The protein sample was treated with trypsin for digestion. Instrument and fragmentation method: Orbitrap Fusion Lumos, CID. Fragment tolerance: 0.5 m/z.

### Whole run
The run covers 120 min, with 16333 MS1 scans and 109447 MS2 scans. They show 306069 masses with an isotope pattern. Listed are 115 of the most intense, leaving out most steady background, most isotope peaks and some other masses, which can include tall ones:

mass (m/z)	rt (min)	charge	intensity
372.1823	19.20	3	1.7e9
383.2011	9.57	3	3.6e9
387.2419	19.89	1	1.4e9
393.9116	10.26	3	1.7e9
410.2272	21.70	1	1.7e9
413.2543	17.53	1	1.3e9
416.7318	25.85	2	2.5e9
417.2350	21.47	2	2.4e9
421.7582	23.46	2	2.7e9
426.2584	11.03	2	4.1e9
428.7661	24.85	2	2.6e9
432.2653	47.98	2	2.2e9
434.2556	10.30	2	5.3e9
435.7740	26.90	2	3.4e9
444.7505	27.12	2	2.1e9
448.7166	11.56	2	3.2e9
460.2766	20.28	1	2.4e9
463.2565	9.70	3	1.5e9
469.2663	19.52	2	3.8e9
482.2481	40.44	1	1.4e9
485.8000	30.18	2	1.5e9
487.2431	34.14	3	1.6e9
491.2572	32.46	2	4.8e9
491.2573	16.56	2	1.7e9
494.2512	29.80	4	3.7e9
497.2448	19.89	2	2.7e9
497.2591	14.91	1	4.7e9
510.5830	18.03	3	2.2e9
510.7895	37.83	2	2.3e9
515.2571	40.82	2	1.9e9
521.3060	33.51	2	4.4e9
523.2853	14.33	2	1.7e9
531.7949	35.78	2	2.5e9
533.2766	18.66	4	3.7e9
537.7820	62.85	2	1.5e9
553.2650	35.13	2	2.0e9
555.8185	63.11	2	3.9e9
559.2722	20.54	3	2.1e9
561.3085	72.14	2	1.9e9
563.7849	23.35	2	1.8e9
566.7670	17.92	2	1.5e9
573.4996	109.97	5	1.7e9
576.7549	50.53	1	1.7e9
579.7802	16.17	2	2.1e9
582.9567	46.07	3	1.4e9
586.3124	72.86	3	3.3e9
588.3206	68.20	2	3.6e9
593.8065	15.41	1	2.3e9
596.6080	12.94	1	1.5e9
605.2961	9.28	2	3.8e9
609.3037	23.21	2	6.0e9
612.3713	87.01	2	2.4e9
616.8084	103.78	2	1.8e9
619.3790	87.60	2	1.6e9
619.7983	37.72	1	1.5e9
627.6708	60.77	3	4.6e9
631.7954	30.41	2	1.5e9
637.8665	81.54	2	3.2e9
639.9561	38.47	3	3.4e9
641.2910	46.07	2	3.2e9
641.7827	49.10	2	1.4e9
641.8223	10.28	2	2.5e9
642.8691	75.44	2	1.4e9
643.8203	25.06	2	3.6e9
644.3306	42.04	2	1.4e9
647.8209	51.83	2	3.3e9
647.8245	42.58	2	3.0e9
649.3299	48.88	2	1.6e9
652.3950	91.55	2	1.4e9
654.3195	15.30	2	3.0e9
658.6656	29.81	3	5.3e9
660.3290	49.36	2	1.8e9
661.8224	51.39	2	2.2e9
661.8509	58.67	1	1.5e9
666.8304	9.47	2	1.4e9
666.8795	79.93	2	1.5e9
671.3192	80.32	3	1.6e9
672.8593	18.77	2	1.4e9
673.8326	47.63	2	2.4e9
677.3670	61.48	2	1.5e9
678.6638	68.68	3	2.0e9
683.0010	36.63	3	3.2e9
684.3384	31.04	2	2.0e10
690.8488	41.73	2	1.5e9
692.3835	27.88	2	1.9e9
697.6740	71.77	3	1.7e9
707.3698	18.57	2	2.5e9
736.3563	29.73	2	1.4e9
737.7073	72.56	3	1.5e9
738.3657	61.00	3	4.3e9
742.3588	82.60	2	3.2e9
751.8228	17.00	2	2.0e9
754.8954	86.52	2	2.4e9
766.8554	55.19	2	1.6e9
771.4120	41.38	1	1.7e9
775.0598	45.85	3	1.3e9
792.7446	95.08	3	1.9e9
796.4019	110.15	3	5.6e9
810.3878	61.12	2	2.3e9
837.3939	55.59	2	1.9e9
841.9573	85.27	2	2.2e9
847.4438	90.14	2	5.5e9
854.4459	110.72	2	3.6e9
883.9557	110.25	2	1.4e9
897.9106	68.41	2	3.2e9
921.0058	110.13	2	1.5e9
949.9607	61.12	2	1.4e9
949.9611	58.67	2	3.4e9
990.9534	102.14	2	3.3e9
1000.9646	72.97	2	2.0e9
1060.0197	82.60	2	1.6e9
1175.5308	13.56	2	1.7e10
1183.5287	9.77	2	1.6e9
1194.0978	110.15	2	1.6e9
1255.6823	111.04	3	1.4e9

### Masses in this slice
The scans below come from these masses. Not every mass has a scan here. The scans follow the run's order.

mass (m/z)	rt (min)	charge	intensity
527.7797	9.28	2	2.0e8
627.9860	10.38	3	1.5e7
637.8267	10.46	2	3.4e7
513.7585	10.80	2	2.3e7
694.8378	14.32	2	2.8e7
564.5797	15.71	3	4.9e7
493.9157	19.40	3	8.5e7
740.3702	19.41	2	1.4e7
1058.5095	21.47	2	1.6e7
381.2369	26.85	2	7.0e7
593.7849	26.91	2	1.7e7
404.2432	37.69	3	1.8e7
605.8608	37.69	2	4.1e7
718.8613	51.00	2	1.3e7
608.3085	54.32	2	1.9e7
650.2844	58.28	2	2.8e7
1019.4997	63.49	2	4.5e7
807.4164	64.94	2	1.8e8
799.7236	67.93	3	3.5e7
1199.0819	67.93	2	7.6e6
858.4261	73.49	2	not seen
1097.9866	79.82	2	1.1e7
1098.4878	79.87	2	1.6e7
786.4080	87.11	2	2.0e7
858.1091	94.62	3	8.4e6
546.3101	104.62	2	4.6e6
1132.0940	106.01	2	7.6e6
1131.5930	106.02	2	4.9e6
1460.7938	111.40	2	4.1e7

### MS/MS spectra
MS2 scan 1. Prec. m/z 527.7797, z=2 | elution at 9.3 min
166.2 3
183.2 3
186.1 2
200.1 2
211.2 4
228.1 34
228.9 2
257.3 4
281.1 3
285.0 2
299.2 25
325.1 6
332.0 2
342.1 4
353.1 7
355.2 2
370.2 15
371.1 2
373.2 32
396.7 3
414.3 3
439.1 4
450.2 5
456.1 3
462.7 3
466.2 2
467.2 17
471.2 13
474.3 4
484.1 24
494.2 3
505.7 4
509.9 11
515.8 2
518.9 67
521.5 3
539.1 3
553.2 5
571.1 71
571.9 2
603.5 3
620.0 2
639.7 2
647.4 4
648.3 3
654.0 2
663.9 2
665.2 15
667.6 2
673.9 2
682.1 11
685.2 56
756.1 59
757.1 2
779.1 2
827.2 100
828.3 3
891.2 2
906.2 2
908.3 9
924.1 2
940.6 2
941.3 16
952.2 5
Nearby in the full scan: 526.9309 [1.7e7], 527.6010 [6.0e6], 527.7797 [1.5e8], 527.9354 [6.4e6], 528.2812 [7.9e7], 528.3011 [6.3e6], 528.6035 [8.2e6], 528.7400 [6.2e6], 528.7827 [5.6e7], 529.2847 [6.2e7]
ID: INAANPTPEK (confidence 0.99)
Fragment matches:
827.2 → y8
571.1 → y5
518.9 → precursor-H2O^2
756.1 → y7
685.2 → y6
228.1 → b2
373.2 → y3
299.2 → b3
484.1 → b5
467.2 → b5-NH3
941.3 → y9
370.2 → b4
665.2 → b7-NH3
471.2 → y9^2
682.1 → b7
908.3 → b9
353.1 → b4-NH3
342.1 → a4
474.3 → y4
828.3 → y8 13C
281.1 → b3-H2O
757.1 → y7 13C
891.2 → b9-NH3
371.1 → b4 13C
571.9 → y5 13C

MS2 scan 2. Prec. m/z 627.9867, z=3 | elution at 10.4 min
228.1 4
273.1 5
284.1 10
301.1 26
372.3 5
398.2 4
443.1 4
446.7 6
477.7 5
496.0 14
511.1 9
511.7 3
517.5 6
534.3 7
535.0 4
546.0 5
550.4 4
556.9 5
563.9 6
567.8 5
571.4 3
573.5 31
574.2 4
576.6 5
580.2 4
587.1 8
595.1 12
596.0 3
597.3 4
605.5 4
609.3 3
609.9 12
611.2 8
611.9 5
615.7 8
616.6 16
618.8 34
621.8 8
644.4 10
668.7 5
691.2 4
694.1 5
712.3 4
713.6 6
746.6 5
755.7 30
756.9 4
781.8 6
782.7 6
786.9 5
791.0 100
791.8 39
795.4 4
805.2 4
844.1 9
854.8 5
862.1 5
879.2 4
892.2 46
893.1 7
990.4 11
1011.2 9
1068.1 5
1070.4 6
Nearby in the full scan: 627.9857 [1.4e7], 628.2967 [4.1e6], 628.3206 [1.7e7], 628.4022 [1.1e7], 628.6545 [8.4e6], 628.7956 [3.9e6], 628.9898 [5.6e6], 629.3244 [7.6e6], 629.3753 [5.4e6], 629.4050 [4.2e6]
ID: YHASSGTTGKPTVVGYTR (confidence 0.99)
Fragment matches:
791.0 → y16^2
892.2 → y8
573.5 → y17^3
755.7 → y15^2
301.1 → b2
496.0 → y4 or b10^2
595.1 → y5
990.4 → b10
644.4 → b13^2
511.1 → y9^2
844.1 → b9-H2O
621.8 → precursor-H2O^3
893.1 → y8 13C
862.1 → b9
546.0 → b5
668.7 → y13^2
805.2 → b8
712.3 → y14^2
596.0 → y5 13C

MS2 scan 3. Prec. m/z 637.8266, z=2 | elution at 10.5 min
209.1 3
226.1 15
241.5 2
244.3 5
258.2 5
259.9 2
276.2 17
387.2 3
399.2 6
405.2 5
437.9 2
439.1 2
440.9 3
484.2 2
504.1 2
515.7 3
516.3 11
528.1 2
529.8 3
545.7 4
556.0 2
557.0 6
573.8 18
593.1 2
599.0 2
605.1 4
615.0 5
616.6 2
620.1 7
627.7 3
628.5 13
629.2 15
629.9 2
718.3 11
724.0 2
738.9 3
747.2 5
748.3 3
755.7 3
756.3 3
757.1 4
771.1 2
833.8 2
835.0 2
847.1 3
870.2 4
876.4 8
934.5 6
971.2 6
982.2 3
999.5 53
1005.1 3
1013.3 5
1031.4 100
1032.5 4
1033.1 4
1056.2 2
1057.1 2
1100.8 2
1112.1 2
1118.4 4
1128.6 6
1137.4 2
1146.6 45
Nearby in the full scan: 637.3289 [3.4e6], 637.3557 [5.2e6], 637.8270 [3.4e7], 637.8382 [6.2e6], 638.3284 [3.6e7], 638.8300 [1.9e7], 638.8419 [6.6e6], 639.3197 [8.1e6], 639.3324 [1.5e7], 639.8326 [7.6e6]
ID: KDPSELTVEEK (confidence 0.99)
Fragment matches:
1031.4 → y9
999.5 → b9
1146.6 → y10
573.8 → y10^2
276.2 → y2
226.1 → b2-H2O
628.5 → precursor-H2O^2
516.3 → y9^2
718.3 → y6
557.0 → b5
934.5 → y8
405.2 → y3
244.3 → b2
258.2 → y2-H2O
870.2 → b8
1032.5 → y9 13C
387.2 → y3-H2O

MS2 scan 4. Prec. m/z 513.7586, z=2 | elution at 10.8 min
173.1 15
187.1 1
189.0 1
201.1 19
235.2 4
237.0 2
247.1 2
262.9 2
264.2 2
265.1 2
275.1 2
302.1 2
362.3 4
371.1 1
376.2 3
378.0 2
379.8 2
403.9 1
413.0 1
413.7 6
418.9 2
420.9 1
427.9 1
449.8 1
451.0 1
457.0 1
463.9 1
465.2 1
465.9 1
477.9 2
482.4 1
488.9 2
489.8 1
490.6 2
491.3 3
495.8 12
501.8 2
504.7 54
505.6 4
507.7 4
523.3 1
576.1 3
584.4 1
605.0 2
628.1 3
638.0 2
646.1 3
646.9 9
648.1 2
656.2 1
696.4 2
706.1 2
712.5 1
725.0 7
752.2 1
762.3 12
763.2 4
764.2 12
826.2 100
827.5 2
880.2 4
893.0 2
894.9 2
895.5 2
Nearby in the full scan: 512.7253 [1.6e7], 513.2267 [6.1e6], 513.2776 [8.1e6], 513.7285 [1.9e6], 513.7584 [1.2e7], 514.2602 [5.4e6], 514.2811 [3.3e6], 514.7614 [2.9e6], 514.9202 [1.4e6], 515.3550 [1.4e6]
ID: TVTSDFTQK (confidence 0.99)
Fragment matches:
826.2 → y7
504.7 → precursor-H2O^2
201.1 → b2
173.1 → a2
413.7 → y7^2
880.2 → b8
376.2 → y3
302.1 → b3

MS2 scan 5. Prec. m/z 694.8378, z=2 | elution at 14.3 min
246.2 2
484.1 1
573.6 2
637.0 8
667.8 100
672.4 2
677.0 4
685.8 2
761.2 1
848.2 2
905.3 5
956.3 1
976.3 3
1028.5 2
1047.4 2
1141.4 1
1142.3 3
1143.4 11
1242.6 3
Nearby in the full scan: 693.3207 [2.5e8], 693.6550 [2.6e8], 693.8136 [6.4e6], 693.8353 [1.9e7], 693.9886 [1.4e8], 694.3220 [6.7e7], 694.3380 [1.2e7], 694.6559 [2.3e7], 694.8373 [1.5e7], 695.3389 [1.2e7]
ID: LEVAAGSAQEEER (confidence 0.90)
Fragment matches:
905.3 → y8
976.3 → y9
685.8 → precursor-H2O^2
1047.4 → y10
848.2 → y7
761.2 → y6
956.3 → b10
484.1 → b5

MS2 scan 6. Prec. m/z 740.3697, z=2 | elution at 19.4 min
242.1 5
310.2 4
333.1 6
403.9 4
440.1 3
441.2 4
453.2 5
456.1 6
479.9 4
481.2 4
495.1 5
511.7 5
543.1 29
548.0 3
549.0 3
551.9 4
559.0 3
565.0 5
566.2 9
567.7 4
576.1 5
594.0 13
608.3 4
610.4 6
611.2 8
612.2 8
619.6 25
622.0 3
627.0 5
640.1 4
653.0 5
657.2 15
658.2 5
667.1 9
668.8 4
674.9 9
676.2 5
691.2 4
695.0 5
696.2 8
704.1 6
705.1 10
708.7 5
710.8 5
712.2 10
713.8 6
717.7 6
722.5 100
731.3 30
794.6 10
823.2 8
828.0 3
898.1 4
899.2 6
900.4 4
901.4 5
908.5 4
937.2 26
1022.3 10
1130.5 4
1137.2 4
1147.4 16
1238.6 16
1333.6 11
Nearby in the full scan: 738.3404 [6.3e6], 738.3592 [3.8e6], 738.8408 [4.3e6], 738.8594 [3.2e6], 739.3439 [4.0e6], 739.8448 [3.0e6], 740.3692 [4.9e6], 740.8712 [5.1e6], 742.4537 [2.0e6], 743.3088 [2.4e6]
ID: LQTDNNHNPLWK (confidence 0.99)
Fragment matches:
731.3 → precursor-H2O^2
543.1 → y4
937.2 → b8
619.6 → y10^2
1238.6 → y10
1147.4 → b10
657.2 → y5
1333.6 → b11
1022.3 → y8
794.6 → y6
667.1 → b11^2
674.9 → y11-H2O^2
823.2 → b7
333.1 → y2
242.1 → b2
511.7 → y8^2
441.2 → b4-NH3
640.1 → y5-NH3
1130.5 → b10-NH3
908.5 → y7
440.1 → b4-H2O

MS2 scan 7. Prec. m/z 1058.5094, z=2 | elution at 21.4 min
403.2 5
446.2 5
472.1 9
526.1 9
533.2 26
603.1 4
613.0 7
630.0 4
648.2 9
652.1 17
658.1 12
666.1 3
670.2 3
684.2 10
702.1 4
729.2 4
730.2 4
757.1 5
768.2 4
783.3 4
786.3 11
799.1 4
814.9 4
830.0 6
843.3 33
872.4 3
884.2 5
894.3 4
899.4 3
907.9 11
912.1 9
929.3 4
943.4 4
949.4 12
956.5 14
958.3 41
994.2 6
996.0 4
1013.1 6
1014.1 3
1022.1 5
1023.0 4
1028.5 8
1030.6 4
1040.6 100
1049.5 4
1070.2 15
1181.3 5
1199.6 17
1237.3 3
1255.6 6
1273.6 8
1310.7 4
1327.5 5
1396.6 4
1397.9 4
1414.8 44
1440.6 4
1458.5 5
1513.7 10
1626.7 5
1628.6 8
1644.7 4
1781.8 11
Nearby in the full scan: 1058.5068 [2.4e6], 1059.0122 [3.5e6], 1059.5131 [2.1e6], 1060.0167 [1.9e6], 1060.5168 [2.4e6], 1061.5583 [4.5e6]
ID: TVTGEDVSQENLGGASVHSTK (confidence 0.99)
Fragment matches:
1414.8 → y14
958.3 → y19^2
843.3 → y9
1199.6 → y12
1070.2 → y11
956.5 → y10
949.4 → y19-H2O^2
658.1 → y6
907.9 → y18^2
1781.8 → b18
786.3 → y8
684.2 → b7-H2O
1513.7 → y15
472.1 → y4
1273.6 → b12
1028.5 → b10-H2O
1628.6 → y16
1255.6 → b12-H2O
1458.5 → b15
1327.5 → y13
1181.3 → y12-H2O
1626.7 → b17-H2O
729.2 → y7
1440.6 → b15-H2O
1396.6 → y14-H2O
1049.5 → precursor-H2O^2
1310.7 → y13-NH3
603.1 → b6
702.1 → b7
814.9 → y16^2
1644.7 → b17
768.2 → y8-H2O

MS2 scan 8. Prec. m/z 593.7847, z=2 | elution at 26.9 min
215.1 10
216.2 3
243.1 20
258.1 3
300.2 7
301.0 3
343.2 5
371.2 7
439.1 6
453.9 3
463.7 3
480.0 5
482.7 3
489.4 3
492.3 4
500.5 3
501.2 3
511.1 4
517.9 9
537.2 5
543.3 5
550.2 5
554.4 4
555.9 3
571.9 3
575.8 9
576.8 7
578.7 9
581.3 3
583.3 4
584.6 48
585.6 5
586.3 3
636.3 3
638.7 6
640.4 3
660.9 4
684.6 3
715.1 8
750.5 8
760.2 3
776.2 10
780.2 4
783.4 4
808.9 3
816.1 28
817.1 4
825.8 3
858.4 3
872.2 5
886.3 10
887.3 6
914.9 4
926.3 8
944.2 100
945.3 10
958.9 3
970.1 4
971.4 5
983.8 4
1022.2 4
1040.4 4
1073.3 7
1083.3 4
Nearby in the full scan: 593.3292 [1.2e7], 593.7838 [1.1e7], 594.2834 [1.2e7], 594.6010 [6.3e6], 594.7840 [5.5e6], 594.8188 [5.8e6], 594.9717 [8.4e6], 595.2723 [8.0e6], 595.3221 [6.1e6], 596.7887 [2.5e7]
ID: LEGATEFYEK (confidence 0.98)
Fragment matches:
944.2 → y8
584.6 → precursor-H2O^2
816.1 → y6
243.1 → b2
215.1 → a2
945.3 → y8 13C
715.1 → y5
926.3 → y8-H2O
300.2 → b3
1073.3 → y9
371.2 → b4
439.1 → y3
343.2 → a4
1040.4 → b9
817.1 → y6 13C
586.3 → y4

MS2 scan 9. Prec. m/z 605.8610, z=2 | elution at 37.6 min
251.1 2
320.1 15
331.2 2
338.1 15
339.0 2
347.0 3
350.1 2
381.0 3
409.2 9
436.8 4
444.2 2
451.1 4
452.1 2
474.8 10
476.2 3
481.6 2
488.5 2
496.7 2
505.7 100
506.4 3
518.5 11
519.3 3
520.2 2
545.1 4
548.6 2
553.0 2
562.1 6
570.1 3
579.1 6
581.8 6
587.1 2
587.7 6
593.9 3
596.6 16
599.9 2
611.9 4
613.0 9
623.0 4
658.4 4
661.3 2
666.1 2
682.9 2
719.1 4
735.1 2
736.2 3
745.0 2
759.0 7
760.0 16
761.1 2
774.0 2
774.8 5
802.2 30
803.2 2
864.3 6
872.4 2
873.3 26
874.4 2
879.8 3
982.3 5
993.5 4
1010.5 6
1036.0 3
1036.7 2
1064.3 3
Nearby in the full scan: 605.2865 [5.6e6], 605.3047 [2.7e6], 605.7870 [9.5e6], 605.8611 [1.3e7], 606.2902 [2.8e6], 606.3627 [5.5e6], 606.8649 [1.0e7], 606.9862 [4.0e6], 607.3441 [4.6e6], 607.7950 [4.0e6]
ID: SIHAGSITLLAK (confidence 0.99)
Fragment matches:
505.7 → y10^2
802.2 → y8
873.3 → y9
596.6 → precursor-H2O^2
338.1 → b3
320.1 → b3-H2O
409.2 → b4
1010.5 → y10
545.1 → y5
658.4 → y6
381.0 → a4
444.2 → y4
803.2 → y8 13C
331.2 → y3
874.4 → y9 13C

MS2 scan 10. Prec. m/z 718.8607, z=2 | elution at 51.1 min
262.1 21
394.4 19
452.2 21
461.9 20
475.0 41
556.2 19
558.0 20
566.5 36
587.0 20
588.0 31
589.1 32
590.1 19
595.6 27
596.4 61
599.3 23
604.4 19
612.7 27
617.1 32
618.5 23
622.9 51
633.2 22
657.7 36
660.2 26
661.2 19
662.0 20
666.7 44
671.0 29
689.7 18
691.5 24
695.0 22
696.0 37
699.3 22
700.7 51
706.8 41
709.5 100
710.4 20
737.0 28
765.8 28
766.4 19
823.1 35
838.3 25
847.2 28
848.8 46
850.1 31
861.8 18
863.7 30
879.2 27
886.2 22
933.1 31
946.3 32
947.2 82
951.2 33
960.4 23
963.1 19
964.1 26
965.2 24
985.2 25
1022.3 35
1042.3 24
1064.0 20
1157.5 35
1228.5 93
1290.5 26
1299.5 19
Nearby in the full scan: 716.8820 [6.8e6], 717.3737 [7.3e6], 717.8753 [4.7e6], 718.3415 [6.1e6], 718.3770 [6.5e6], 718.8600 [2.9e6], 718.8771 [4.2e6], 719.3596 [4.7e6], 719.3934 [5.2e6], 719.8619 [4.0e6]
ID: HAADYISQVFTGK (confidence 0.99)
Fragment matches:
709.5 → precursor-H2O^2
1228.5 → y11
1157.5 → y10
879.2 → y8
1290.5 → b12
1042.3 → y9
886.2 → b8
262.1 → b3-H2O
452.2 → y4
558.0 → b5
766.4 → y7
1299.5 → y12

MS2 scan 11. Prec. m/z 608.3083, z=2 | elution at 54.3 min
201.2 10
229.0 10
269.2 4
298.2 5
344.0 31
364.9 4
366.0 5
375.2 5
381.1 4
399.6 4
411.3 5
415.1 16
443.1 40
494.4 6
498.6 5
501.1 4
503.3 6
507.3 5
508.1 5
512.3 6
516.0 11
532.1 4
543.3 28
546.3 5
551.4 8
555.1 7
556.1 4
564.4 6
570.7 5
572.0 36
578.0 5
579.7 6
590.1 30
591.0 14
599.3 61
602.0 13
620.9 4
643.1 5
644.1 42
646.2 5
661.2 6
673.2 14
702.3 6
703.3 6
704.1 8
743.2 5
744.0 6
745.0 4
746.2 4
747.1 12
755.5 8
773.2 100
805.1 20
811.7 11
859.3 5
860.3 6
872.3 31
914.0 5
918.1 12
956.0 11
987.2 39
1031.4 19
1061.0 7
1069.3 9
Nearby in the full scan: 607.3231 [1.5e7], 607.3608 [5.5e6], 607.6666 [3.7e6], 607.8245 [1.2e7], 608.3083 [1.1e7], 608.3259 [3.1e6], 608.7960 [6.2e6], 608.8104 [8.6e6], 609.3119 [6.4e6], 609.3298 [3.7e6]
ID: DLDVETPADLK (confidence 0.99)
Fragment matches:
773.2 → y7
599.3 → precursor-H2O^2
644.1 → y6
443.1 → b4
987.2 → y9
572.0 → b5
344.0 → b3
872.3 → y8
543.3 → y5
415.1 → a4
673.2 → b6
229.0 → b2
201.2 → a2
1069.3 → b10
375.2 → y3

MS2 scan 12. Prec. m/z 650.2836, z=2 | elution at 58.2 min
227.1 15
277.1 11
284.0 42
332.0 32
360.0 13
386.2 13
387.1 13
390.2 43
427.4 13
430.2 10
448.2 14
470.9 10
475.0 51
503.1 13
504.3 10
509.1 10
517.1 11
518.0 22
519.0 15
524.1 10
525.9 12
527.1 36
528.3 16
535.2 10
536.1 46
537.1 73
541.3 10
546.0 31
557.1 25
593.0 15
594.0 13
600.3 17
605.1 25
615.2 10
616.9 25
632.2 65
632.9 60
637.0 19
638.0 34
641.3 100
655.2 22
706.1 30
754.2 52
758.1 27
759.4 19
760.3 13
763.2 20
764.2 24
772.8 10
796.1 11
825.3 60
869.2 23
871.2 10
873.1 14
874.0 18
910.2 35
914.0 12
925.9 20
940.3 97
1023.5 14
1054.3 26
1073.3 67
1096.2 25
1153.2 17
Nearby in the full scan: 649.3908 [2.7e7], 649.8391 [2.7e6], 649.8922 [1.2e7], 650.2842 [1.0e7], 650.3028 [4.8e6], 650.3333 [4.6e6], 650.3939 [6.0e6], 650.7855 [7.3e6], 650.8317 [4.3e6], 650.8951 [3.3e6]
ID: C[+125.0477]MDAVQHWGK (confidence 0.99)
Fragment matches:
641.3 → precursor-H2O^2
940.3 → y8
825.3 → y7
754.2 → y6
475.0 → b3
536.1 → y9^2
390.2 → y3
527.1 → y4
910.2 → b7
332.0 → a2
546.0 → b4
1054.3 → y9-NH3
1096.2 → b8
518.0 → a4
655.2 → y5
1153.2 → b9
360.0 → b2
509.1 → y4-H2O

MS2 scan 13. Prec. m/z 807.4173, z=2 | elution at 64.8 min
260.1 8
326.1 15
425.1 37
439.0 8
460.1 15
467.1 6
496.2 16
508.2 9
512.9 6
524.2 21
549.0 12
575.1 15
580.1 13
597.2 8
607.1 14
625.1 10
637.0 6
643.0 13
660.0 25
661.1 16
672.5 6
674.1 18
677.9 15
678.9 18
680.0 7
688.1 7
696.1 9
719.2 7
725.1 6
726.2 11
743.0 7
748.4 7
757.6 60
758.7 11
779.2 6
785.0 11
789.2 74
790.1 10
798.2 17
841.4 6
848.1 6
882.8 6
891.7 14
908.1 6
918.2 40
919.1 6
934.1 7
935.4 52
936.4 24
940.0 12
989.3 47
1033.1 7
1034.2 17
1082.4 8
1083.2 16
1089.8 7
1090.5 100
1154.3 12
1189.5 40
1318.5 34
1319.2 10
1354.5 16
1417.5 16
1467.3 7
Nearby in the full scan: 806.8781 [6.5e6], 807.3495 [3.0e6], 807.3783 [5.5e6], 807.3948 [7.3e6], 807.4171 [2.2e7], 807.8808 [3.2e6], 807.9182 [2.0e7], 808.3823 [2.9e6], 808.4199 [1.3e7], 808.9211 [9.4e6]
ID: VPVEVTAEDVDAEIK (confidence 0.99)
Fragment matches:
1090.5 → y10
789.2 → y7
757.6 → y14^2
989.3 → y9
918.2 → y8
1189.5 → y11
425.1 → b4
1318.5 → y12
524.2 → b5
674.1 → y6
798.2 → precursor-H2O^2
1354.5 → b13
1417.5 → y13
496.2 → a5
575.1 → y5
460.1 → y4
607.1 → b6-H2O
1154.3 → b11
625.1 → b6
790.1 → y7 13C
696.1 → b7
597.2 → a6
260.1 → y2
919.1 → y8 13C

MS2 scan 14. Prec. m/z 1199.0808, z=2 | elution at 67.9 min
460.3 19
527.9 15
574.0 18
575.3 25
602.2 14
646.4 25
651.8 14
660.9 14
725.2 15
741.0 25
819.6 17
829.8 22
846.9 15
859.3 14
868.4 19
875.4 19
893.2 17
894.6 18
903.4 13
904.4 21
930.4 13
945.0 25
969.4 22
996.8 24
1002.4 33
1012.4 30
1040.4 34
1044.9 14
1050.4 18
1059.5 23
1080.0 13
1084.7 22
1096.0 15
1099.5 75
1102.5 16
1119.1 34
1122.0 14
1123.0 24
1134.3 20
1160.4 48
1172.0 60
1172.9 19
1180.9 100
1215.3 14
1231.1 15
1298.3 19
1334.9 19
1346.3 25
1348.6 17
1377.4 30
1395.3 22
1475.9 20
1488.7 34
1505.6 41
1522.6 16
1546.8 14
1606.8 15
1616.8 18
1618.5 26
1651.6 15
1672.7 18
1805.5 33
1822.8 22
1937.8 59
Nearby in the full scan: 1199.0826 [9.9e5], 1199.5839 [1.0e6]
ID: ELYSVSNVQYDSHGATADISLK (confidence 0.99)
Fragment matches:
1099.5 → y11
1937.8 → b18
1505.6 → y14
1002.4 → b9-H2O
1012.4 → y10
575.3 → y5
646.4 → y6
1822.8 → b17
969.4 → b18^2
460.3 → y4
875.4 → y9
1522.6 → b13
903.4 → y17^2

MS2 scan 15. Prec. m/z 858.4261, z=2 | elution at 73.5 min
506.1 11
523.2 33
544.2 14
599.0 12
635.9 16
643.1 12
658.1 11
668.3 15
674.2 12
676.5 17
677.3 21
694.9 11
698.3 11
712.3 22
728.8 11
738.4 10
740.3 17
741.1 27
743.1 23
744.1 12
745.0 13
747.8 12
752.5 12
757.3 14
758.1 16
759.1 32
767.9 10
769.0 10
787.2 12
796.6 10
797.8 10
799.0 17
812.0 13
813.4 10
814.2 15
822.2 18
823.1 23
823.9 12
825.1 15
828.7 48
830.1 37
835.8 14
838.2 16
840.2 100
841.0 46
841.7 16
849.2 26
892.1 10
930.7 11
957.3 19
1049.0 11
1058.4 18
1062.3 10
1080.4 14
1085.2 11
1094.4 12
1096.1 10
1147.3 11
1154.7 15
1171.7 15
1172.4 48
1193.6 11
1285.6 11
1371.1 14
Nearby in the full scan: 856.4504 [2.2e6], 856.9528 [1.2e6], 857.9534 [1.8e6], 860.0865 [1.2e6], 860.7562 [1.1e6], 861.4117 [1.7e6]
ID: SITEINTGTYIFDNK (confidence 0.99)
Fragment matches:
1172.4 → y10
523.2 → y4
759.1 → b7
849.2 → precursor-H2O^2
957.3 → y8
1058.4 → y9
544.2 → b5
1080.4 → b10
1285.6 → y11
658.1 → b6
1193.6 → b11
506.1 → y4-NH3
1062.3 → b10-H2O

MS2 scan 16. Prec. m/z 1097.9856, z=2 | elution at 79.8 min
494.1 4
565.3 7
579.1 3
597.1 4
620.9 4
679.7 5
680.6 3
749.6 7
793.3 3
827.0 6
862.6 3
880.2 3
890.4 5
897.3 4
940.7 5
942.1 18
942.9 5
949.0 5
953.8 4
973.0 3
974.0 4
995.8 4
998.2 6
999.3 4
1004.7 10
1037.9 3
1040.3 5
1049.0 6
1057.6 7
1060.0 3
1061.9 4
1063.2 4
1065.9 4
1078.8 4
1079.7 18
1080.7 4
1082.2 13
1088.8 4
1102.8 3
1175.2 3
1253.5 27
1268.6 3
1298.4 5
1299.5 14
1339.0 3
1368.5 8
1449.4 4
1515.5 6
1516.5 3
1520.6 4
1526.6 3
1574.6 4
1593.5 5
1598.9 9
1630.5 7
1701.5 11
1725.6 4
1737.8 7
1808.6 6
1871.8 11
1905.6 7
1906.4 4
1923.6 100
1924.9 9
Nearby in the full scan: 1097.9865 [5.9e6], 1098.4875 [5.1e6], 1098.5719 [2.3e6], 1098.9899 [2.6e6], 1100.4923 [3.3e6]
ID: DAHGLADFDGTPTFEYADPR (confidence 0.99)
Fragment matches:
1923.6 → b18
1253.5 → y11
942.1 → b9
1082.2 → b11-H2O
1871.8 → y17
1701.5 → y15
1004.7 → y18^2
1368.5 → y12
1905.6 → b18-H2O
1630.5 → y14
1515.5 → y13
827.0 → b8
998.2 → y8
1808.6 → b17
1040.3 → y19^2
942.9 → b9 13C
1298.4 → b13
620.9 → y5
1906.4 → b18-H2O 13C
494.1 → b5
897.3 → y7
1574.6 → b15
1088.8 → precursor-H2O^2
1516.5 → y13 13C
880.2 → y7-NH3

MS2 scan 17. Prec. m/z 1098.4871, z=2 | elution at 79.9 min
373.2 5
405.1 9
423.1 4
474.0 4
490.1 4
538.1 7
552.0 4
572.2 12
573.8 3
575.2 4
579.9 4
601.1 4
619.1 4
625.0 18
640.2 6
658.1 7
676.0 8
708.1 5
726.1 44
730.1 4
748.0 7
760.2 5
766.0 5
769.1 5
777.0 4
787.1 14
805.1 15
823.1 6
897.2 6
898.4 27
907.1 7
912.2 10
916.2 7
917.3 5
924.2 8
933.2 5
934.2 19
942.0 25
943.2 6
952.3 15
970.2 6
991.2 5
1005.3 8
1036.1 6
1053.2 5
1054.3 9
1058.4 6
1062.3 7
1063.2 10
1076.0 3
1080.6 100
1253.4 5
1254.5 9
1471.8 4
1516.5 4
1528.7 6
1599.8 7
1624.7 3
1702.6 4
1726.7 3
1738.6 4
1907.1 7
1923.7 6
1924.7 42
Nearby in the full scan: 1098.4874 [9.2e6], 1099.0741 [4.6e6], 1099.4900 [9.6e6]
ID: DAHGLADFDGTPTFEYADPR at M+1 (confidence 0.25) or another sequence or form (confidence 0.75)
Fragment matches:
924.2 → b9-H2O
1005.3 → y18^2
897.2 → y7
1923.7 → b18
1253.4 → y11

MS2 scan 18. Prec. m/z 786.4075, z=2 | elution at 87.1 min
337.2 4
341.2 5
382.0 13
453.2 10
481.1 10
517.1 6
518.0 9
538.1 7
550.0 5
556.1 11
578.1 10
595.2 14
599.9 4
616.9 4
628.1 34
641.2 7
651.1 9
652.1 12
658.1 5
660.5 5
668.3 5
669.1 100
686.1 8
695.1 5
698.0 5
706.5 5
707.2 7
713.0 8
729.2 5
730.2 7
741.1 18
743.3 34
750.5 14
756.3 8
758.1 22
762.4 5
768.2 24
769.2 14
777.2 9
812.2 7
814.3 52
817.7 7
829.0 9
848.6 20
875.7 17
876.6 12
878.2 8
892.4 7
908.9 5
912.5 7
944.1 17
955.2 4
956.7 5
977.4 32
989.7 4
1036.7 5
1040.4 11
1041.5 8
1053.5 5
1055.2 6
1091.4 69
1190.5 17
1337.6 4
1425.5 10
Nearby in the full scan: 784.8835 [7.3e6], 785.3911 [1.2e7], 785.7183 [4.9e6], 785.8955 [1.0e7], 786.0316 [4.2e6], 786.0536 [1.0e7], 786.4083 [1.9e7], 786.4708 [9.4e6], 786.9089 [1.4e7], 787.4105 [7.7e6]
ID: YAFVNYADPTLGIK (confidence 0.99)
Fragment matches:
669.1 → y12^2
1091.4 → y10
814.3 → y8
628.1 → y6
743.3 → y7
977.4 → y9
758.1 → b6
741.1 → b6-NH3
944.1 → b8
1190.5 → y11
595.2 → b5
382.0 → b3
578.1 → b5-NH3
1425.5 → b13
453.2 → a4
481.1 → b4
777.2 → precursor-H2O^2
730.2 → a6
812.2 → b7-NH3
1337.6 → y12

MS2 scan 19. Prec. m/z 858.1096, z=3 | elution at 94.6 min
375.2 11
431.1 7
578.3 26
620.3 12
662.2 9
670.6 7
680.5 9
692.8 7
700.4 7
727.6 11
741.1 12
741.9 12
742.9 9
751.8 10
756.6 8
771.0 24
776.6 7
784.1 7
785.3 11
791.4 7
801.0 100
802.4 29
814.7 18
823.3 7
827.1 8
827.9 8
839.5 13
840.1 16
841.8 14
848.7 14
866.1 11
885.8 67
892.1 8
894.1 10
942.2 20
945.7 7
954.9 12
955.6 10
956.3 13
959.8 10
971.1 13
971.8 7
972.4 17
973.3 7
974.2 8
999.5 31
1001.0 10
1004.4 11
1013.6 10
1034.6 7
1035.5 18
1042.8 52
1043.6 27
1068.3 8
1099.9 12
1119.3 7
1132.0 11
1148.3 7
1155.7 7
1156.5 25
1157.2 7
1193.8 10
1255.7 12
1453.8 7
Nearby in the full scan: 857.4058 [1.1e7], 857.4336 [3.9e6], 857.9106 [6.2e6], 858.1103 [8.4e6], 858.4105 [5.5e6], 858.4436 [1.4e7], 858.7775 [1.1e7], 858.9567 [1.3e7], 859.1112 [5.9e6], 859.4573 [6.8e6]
ID: FINLSGGIGIPYTPDQEPNDIRR (confidence 0.90)
Fragment matches:
801.0 → y13^2
885.8 → y15^2
1042.8 → y19^2
999.5 → y18^2
802.4 → b8
1156.5 → y21^2
972.4 → b10
971.1 → y17^2
620.3 → y10^2
1099.9 → y20^2
375.2 → b3
955.6 → b10-NH3
973.3 → b10 13C
670.6 → y11^2

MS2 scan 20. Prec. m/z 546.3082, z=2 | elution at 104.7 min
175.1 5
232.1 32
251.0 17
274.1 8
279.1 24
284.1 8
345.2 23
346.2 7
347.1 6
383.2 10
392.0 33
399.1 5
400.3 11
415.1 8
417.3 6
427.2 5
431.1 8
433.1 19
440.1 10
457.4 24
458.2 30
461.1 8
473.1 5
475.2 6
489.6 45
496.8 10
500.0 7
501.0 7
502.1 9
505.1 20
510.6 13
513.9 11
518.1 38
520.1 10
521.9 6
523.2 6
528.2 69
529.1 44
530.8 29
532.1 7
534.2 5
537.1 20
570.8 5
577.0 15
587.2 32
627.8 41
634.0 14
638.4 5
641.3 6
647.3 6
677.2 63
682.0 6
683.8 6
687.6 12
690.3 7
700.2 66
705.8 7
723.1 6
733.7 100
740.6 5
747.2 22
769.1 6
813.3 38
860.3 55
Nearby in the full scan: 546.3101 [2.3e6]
ID: DYILELLGR (confidence 0.99)
Fragment matches:
700.2 → y6
860.3 → b7
813.3 → y7
392.0 → b3
587.2 → y5
232.1 → y2
458.2 → y4
279.1 → b2
345.2 → y3
747.2 → b6
505.1 → b4
537.1 → precursor-H2O^2
251.0 → a2
634.0 → b5
175.1 → y1

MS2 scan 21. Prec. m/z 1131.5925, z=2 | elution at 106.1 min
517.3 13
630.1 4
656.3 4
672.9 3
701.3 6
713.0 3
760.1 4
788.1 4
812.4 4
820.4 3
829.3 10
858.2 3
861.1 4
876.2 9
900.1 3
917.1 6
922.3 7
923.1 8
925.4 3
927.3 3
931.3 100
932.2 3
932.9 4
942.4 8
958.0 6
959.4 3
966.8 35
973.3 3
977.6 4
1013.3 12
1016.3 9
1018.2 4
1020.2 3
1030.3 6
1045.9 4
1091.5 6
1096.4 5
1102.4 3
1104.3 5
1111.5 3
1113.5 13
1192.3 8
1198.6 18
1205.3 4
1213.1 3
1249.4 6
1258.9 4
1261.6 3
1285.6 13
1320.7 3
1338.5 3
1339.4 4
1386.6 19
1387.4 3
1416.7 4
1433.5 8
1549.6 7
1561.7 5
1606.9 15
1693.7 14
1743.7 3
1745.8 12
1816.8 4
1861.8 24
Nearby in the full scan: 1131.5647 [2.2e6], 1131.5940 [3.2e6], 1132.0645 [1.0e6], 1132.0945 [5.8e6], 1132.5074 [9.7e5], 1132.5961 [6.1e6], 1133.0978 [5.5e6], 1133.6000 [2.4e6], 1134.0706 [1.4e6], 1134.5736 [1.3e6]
ID: VMVAPASGYTSGQALQAIAEVAK (confidence 0.99)
Fragment matches:
931.3 → y19^2
966.8 → y20^2
1861.8 → y19
1386.6 → y14
1198.6 → y12
1606.9 → y16
1693.7 → y17
1285.6 → y13
517.3 → y5
1745.8 → b18
1013.3 → y10
829.3 → y8
1016.3 → y21^2
876.2 → b9
1433.5 → b15
942.4 → y9
1549.6 → y15
701.3 → y7
1249.4 → b13
1561.7 → b16
1416.7 → b15-NH3
812.4 → y8-NH3
1816.8 → b19
656.3 → b7
858.2 → b9-H2O
959.4 → b10-H2O
925.4 → y9-NH3
1387.4 → y14 13C

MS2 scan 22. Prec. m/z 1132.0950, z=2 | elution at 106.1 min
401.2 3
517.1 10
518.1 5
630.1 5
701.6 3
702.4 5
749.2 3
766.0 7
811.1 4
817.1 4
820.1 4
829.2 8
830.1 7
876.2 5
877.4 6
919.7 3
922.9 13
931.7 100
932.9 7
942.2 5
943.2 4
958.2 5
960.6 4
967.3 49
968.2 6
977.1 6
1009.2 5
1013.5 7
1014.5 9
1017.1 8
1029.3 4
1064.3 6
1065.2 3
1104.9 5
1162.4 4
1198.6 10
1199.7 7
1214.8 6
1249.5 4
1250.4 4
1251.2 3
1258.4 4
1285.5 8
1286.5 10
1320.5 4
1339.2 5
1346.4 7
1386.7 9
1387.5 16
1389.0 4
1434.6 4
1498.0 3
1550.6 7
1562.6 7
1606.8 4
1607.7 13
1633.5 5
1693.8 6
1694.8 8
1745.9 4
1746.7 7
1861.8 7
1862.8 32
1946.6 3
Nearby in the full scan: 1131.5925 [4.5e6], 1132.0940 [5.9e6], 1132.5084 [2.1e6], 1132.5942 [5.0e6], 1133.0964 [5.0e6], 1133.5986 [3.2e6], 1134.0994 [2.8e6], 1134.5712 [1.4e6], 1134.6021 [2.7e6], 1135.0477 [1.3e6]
ID: VMVAPASGYTSGQALQAIAEVAK at M+1 (confidence 0.80) or VMVAPASGYTSGQ[+0.9840]ALQAIAEVAK (confidence 0.10) or VMVAPASGYTSGQALQ[+0.9840]AIAEVAK (confidence 0.10)
Fragment matches (best match):
931.7 → y19^2
967.3 → y20^2
922.9 → y19-H2O^2 or y19-NH3^2
1198.6 → y12
517.1 → y5
1386.7 → y14
829.2 → y8
1285.5 → y13
1199.7 → y12 13C
1746.7 → y18-H2O
1013.5 → y10
1861.8 → y19
1064.3 → b11
1693.8 → y17
876.2 → b9
630.1 → y6
942.2 → y9
518.1 → y5 13C
1745.9 → b18
1249.5 → b13
1606.8 → y16
1320.5 → b14
401.2 → b4
1065.2 → b11 13C

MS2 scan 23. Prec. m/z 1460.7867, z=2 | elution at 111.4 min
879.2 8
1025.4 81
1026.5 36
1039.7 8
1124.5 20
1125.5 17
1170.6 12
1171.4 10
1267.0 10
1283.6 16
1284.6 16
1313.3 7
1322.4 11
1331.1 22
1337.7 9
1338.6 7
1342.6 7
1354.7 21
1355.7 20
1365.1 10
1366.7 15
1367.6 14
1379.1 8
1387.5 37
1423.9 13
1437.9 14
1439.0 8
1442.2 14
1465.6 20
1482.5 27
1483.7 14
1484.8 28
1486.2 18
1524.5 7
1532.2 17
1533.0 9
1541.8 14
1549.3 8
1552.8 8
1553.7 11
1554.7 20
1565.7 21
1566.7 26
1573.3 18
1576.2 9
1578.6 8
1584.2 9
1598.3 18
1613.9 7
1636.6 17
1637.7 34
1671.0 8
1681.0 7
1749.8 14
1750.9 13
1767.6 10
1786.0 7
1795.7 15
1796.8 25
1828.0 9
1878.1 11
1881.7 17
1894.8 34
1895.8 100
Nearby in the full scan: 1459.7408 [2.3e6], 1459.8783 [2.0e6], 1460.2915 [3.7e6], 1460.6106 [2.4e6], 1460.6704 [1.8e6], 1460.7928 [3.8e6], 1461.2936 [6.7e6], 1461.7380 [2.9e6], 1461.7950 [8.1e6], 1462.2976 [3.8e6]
ID: not identified

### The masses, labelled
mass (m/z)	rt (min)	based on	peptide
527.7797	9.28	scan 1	INAANPTPEK
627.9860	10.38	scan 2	YHASSGTTGKPTVVGYTR
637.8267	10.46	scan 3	KDPSELTVEEK
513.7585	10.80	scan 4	TVTSDFTQK
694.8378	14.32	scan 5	LEVAAGSAQEEER
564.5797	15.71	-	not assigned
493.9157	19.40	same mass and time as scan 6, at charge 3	LQTDNNHNPLWK
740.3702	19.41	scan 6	LQTDNNHNPLWK
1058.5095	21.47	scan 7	TVTGEDVSQENLGGASVHSTK
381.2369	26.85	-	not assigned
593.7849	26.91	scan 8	LEGATEFYEK
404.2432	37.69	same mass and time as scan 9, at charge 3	SIHAGSITLLAK
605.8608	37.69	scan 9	SIHAGSITLLAK
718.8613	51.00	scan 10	HAADYISQVFTGK
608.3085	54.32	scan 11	DLDVETPADLK
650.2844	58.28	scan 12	C[+125.0477]MDAVQHWGK
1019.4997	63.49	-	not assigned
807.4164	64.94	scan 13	VPVEVTAEDVDAEIK
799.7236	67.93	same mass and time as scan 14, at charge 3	ELYSVSNVQYDSHGATADISLK
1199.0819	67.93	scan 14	ELYSVSNVQYDSHGATADISLK
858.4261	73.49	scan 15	SITEINTGTYIFDNK
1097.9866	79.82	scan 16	DAHGLADFDGTPTFEYADPR
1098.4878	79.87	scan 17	DAHGLADFDGTPTFEYADPR at M+1 (only a guess)
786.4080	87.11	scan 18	YAFVNYADPTLGIK
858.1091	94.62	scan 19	FINLSGGIGIPYTPDQEPNDIRR
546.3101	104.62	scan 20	DYILELLGR
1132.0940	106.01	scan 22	VMVAPASGYTSGQALQAIAEVAK at M+1 (uncertain)
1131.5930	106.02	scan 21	VMVAPASGYTSGQALQAIAEVAK
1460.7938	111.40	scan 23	not assigned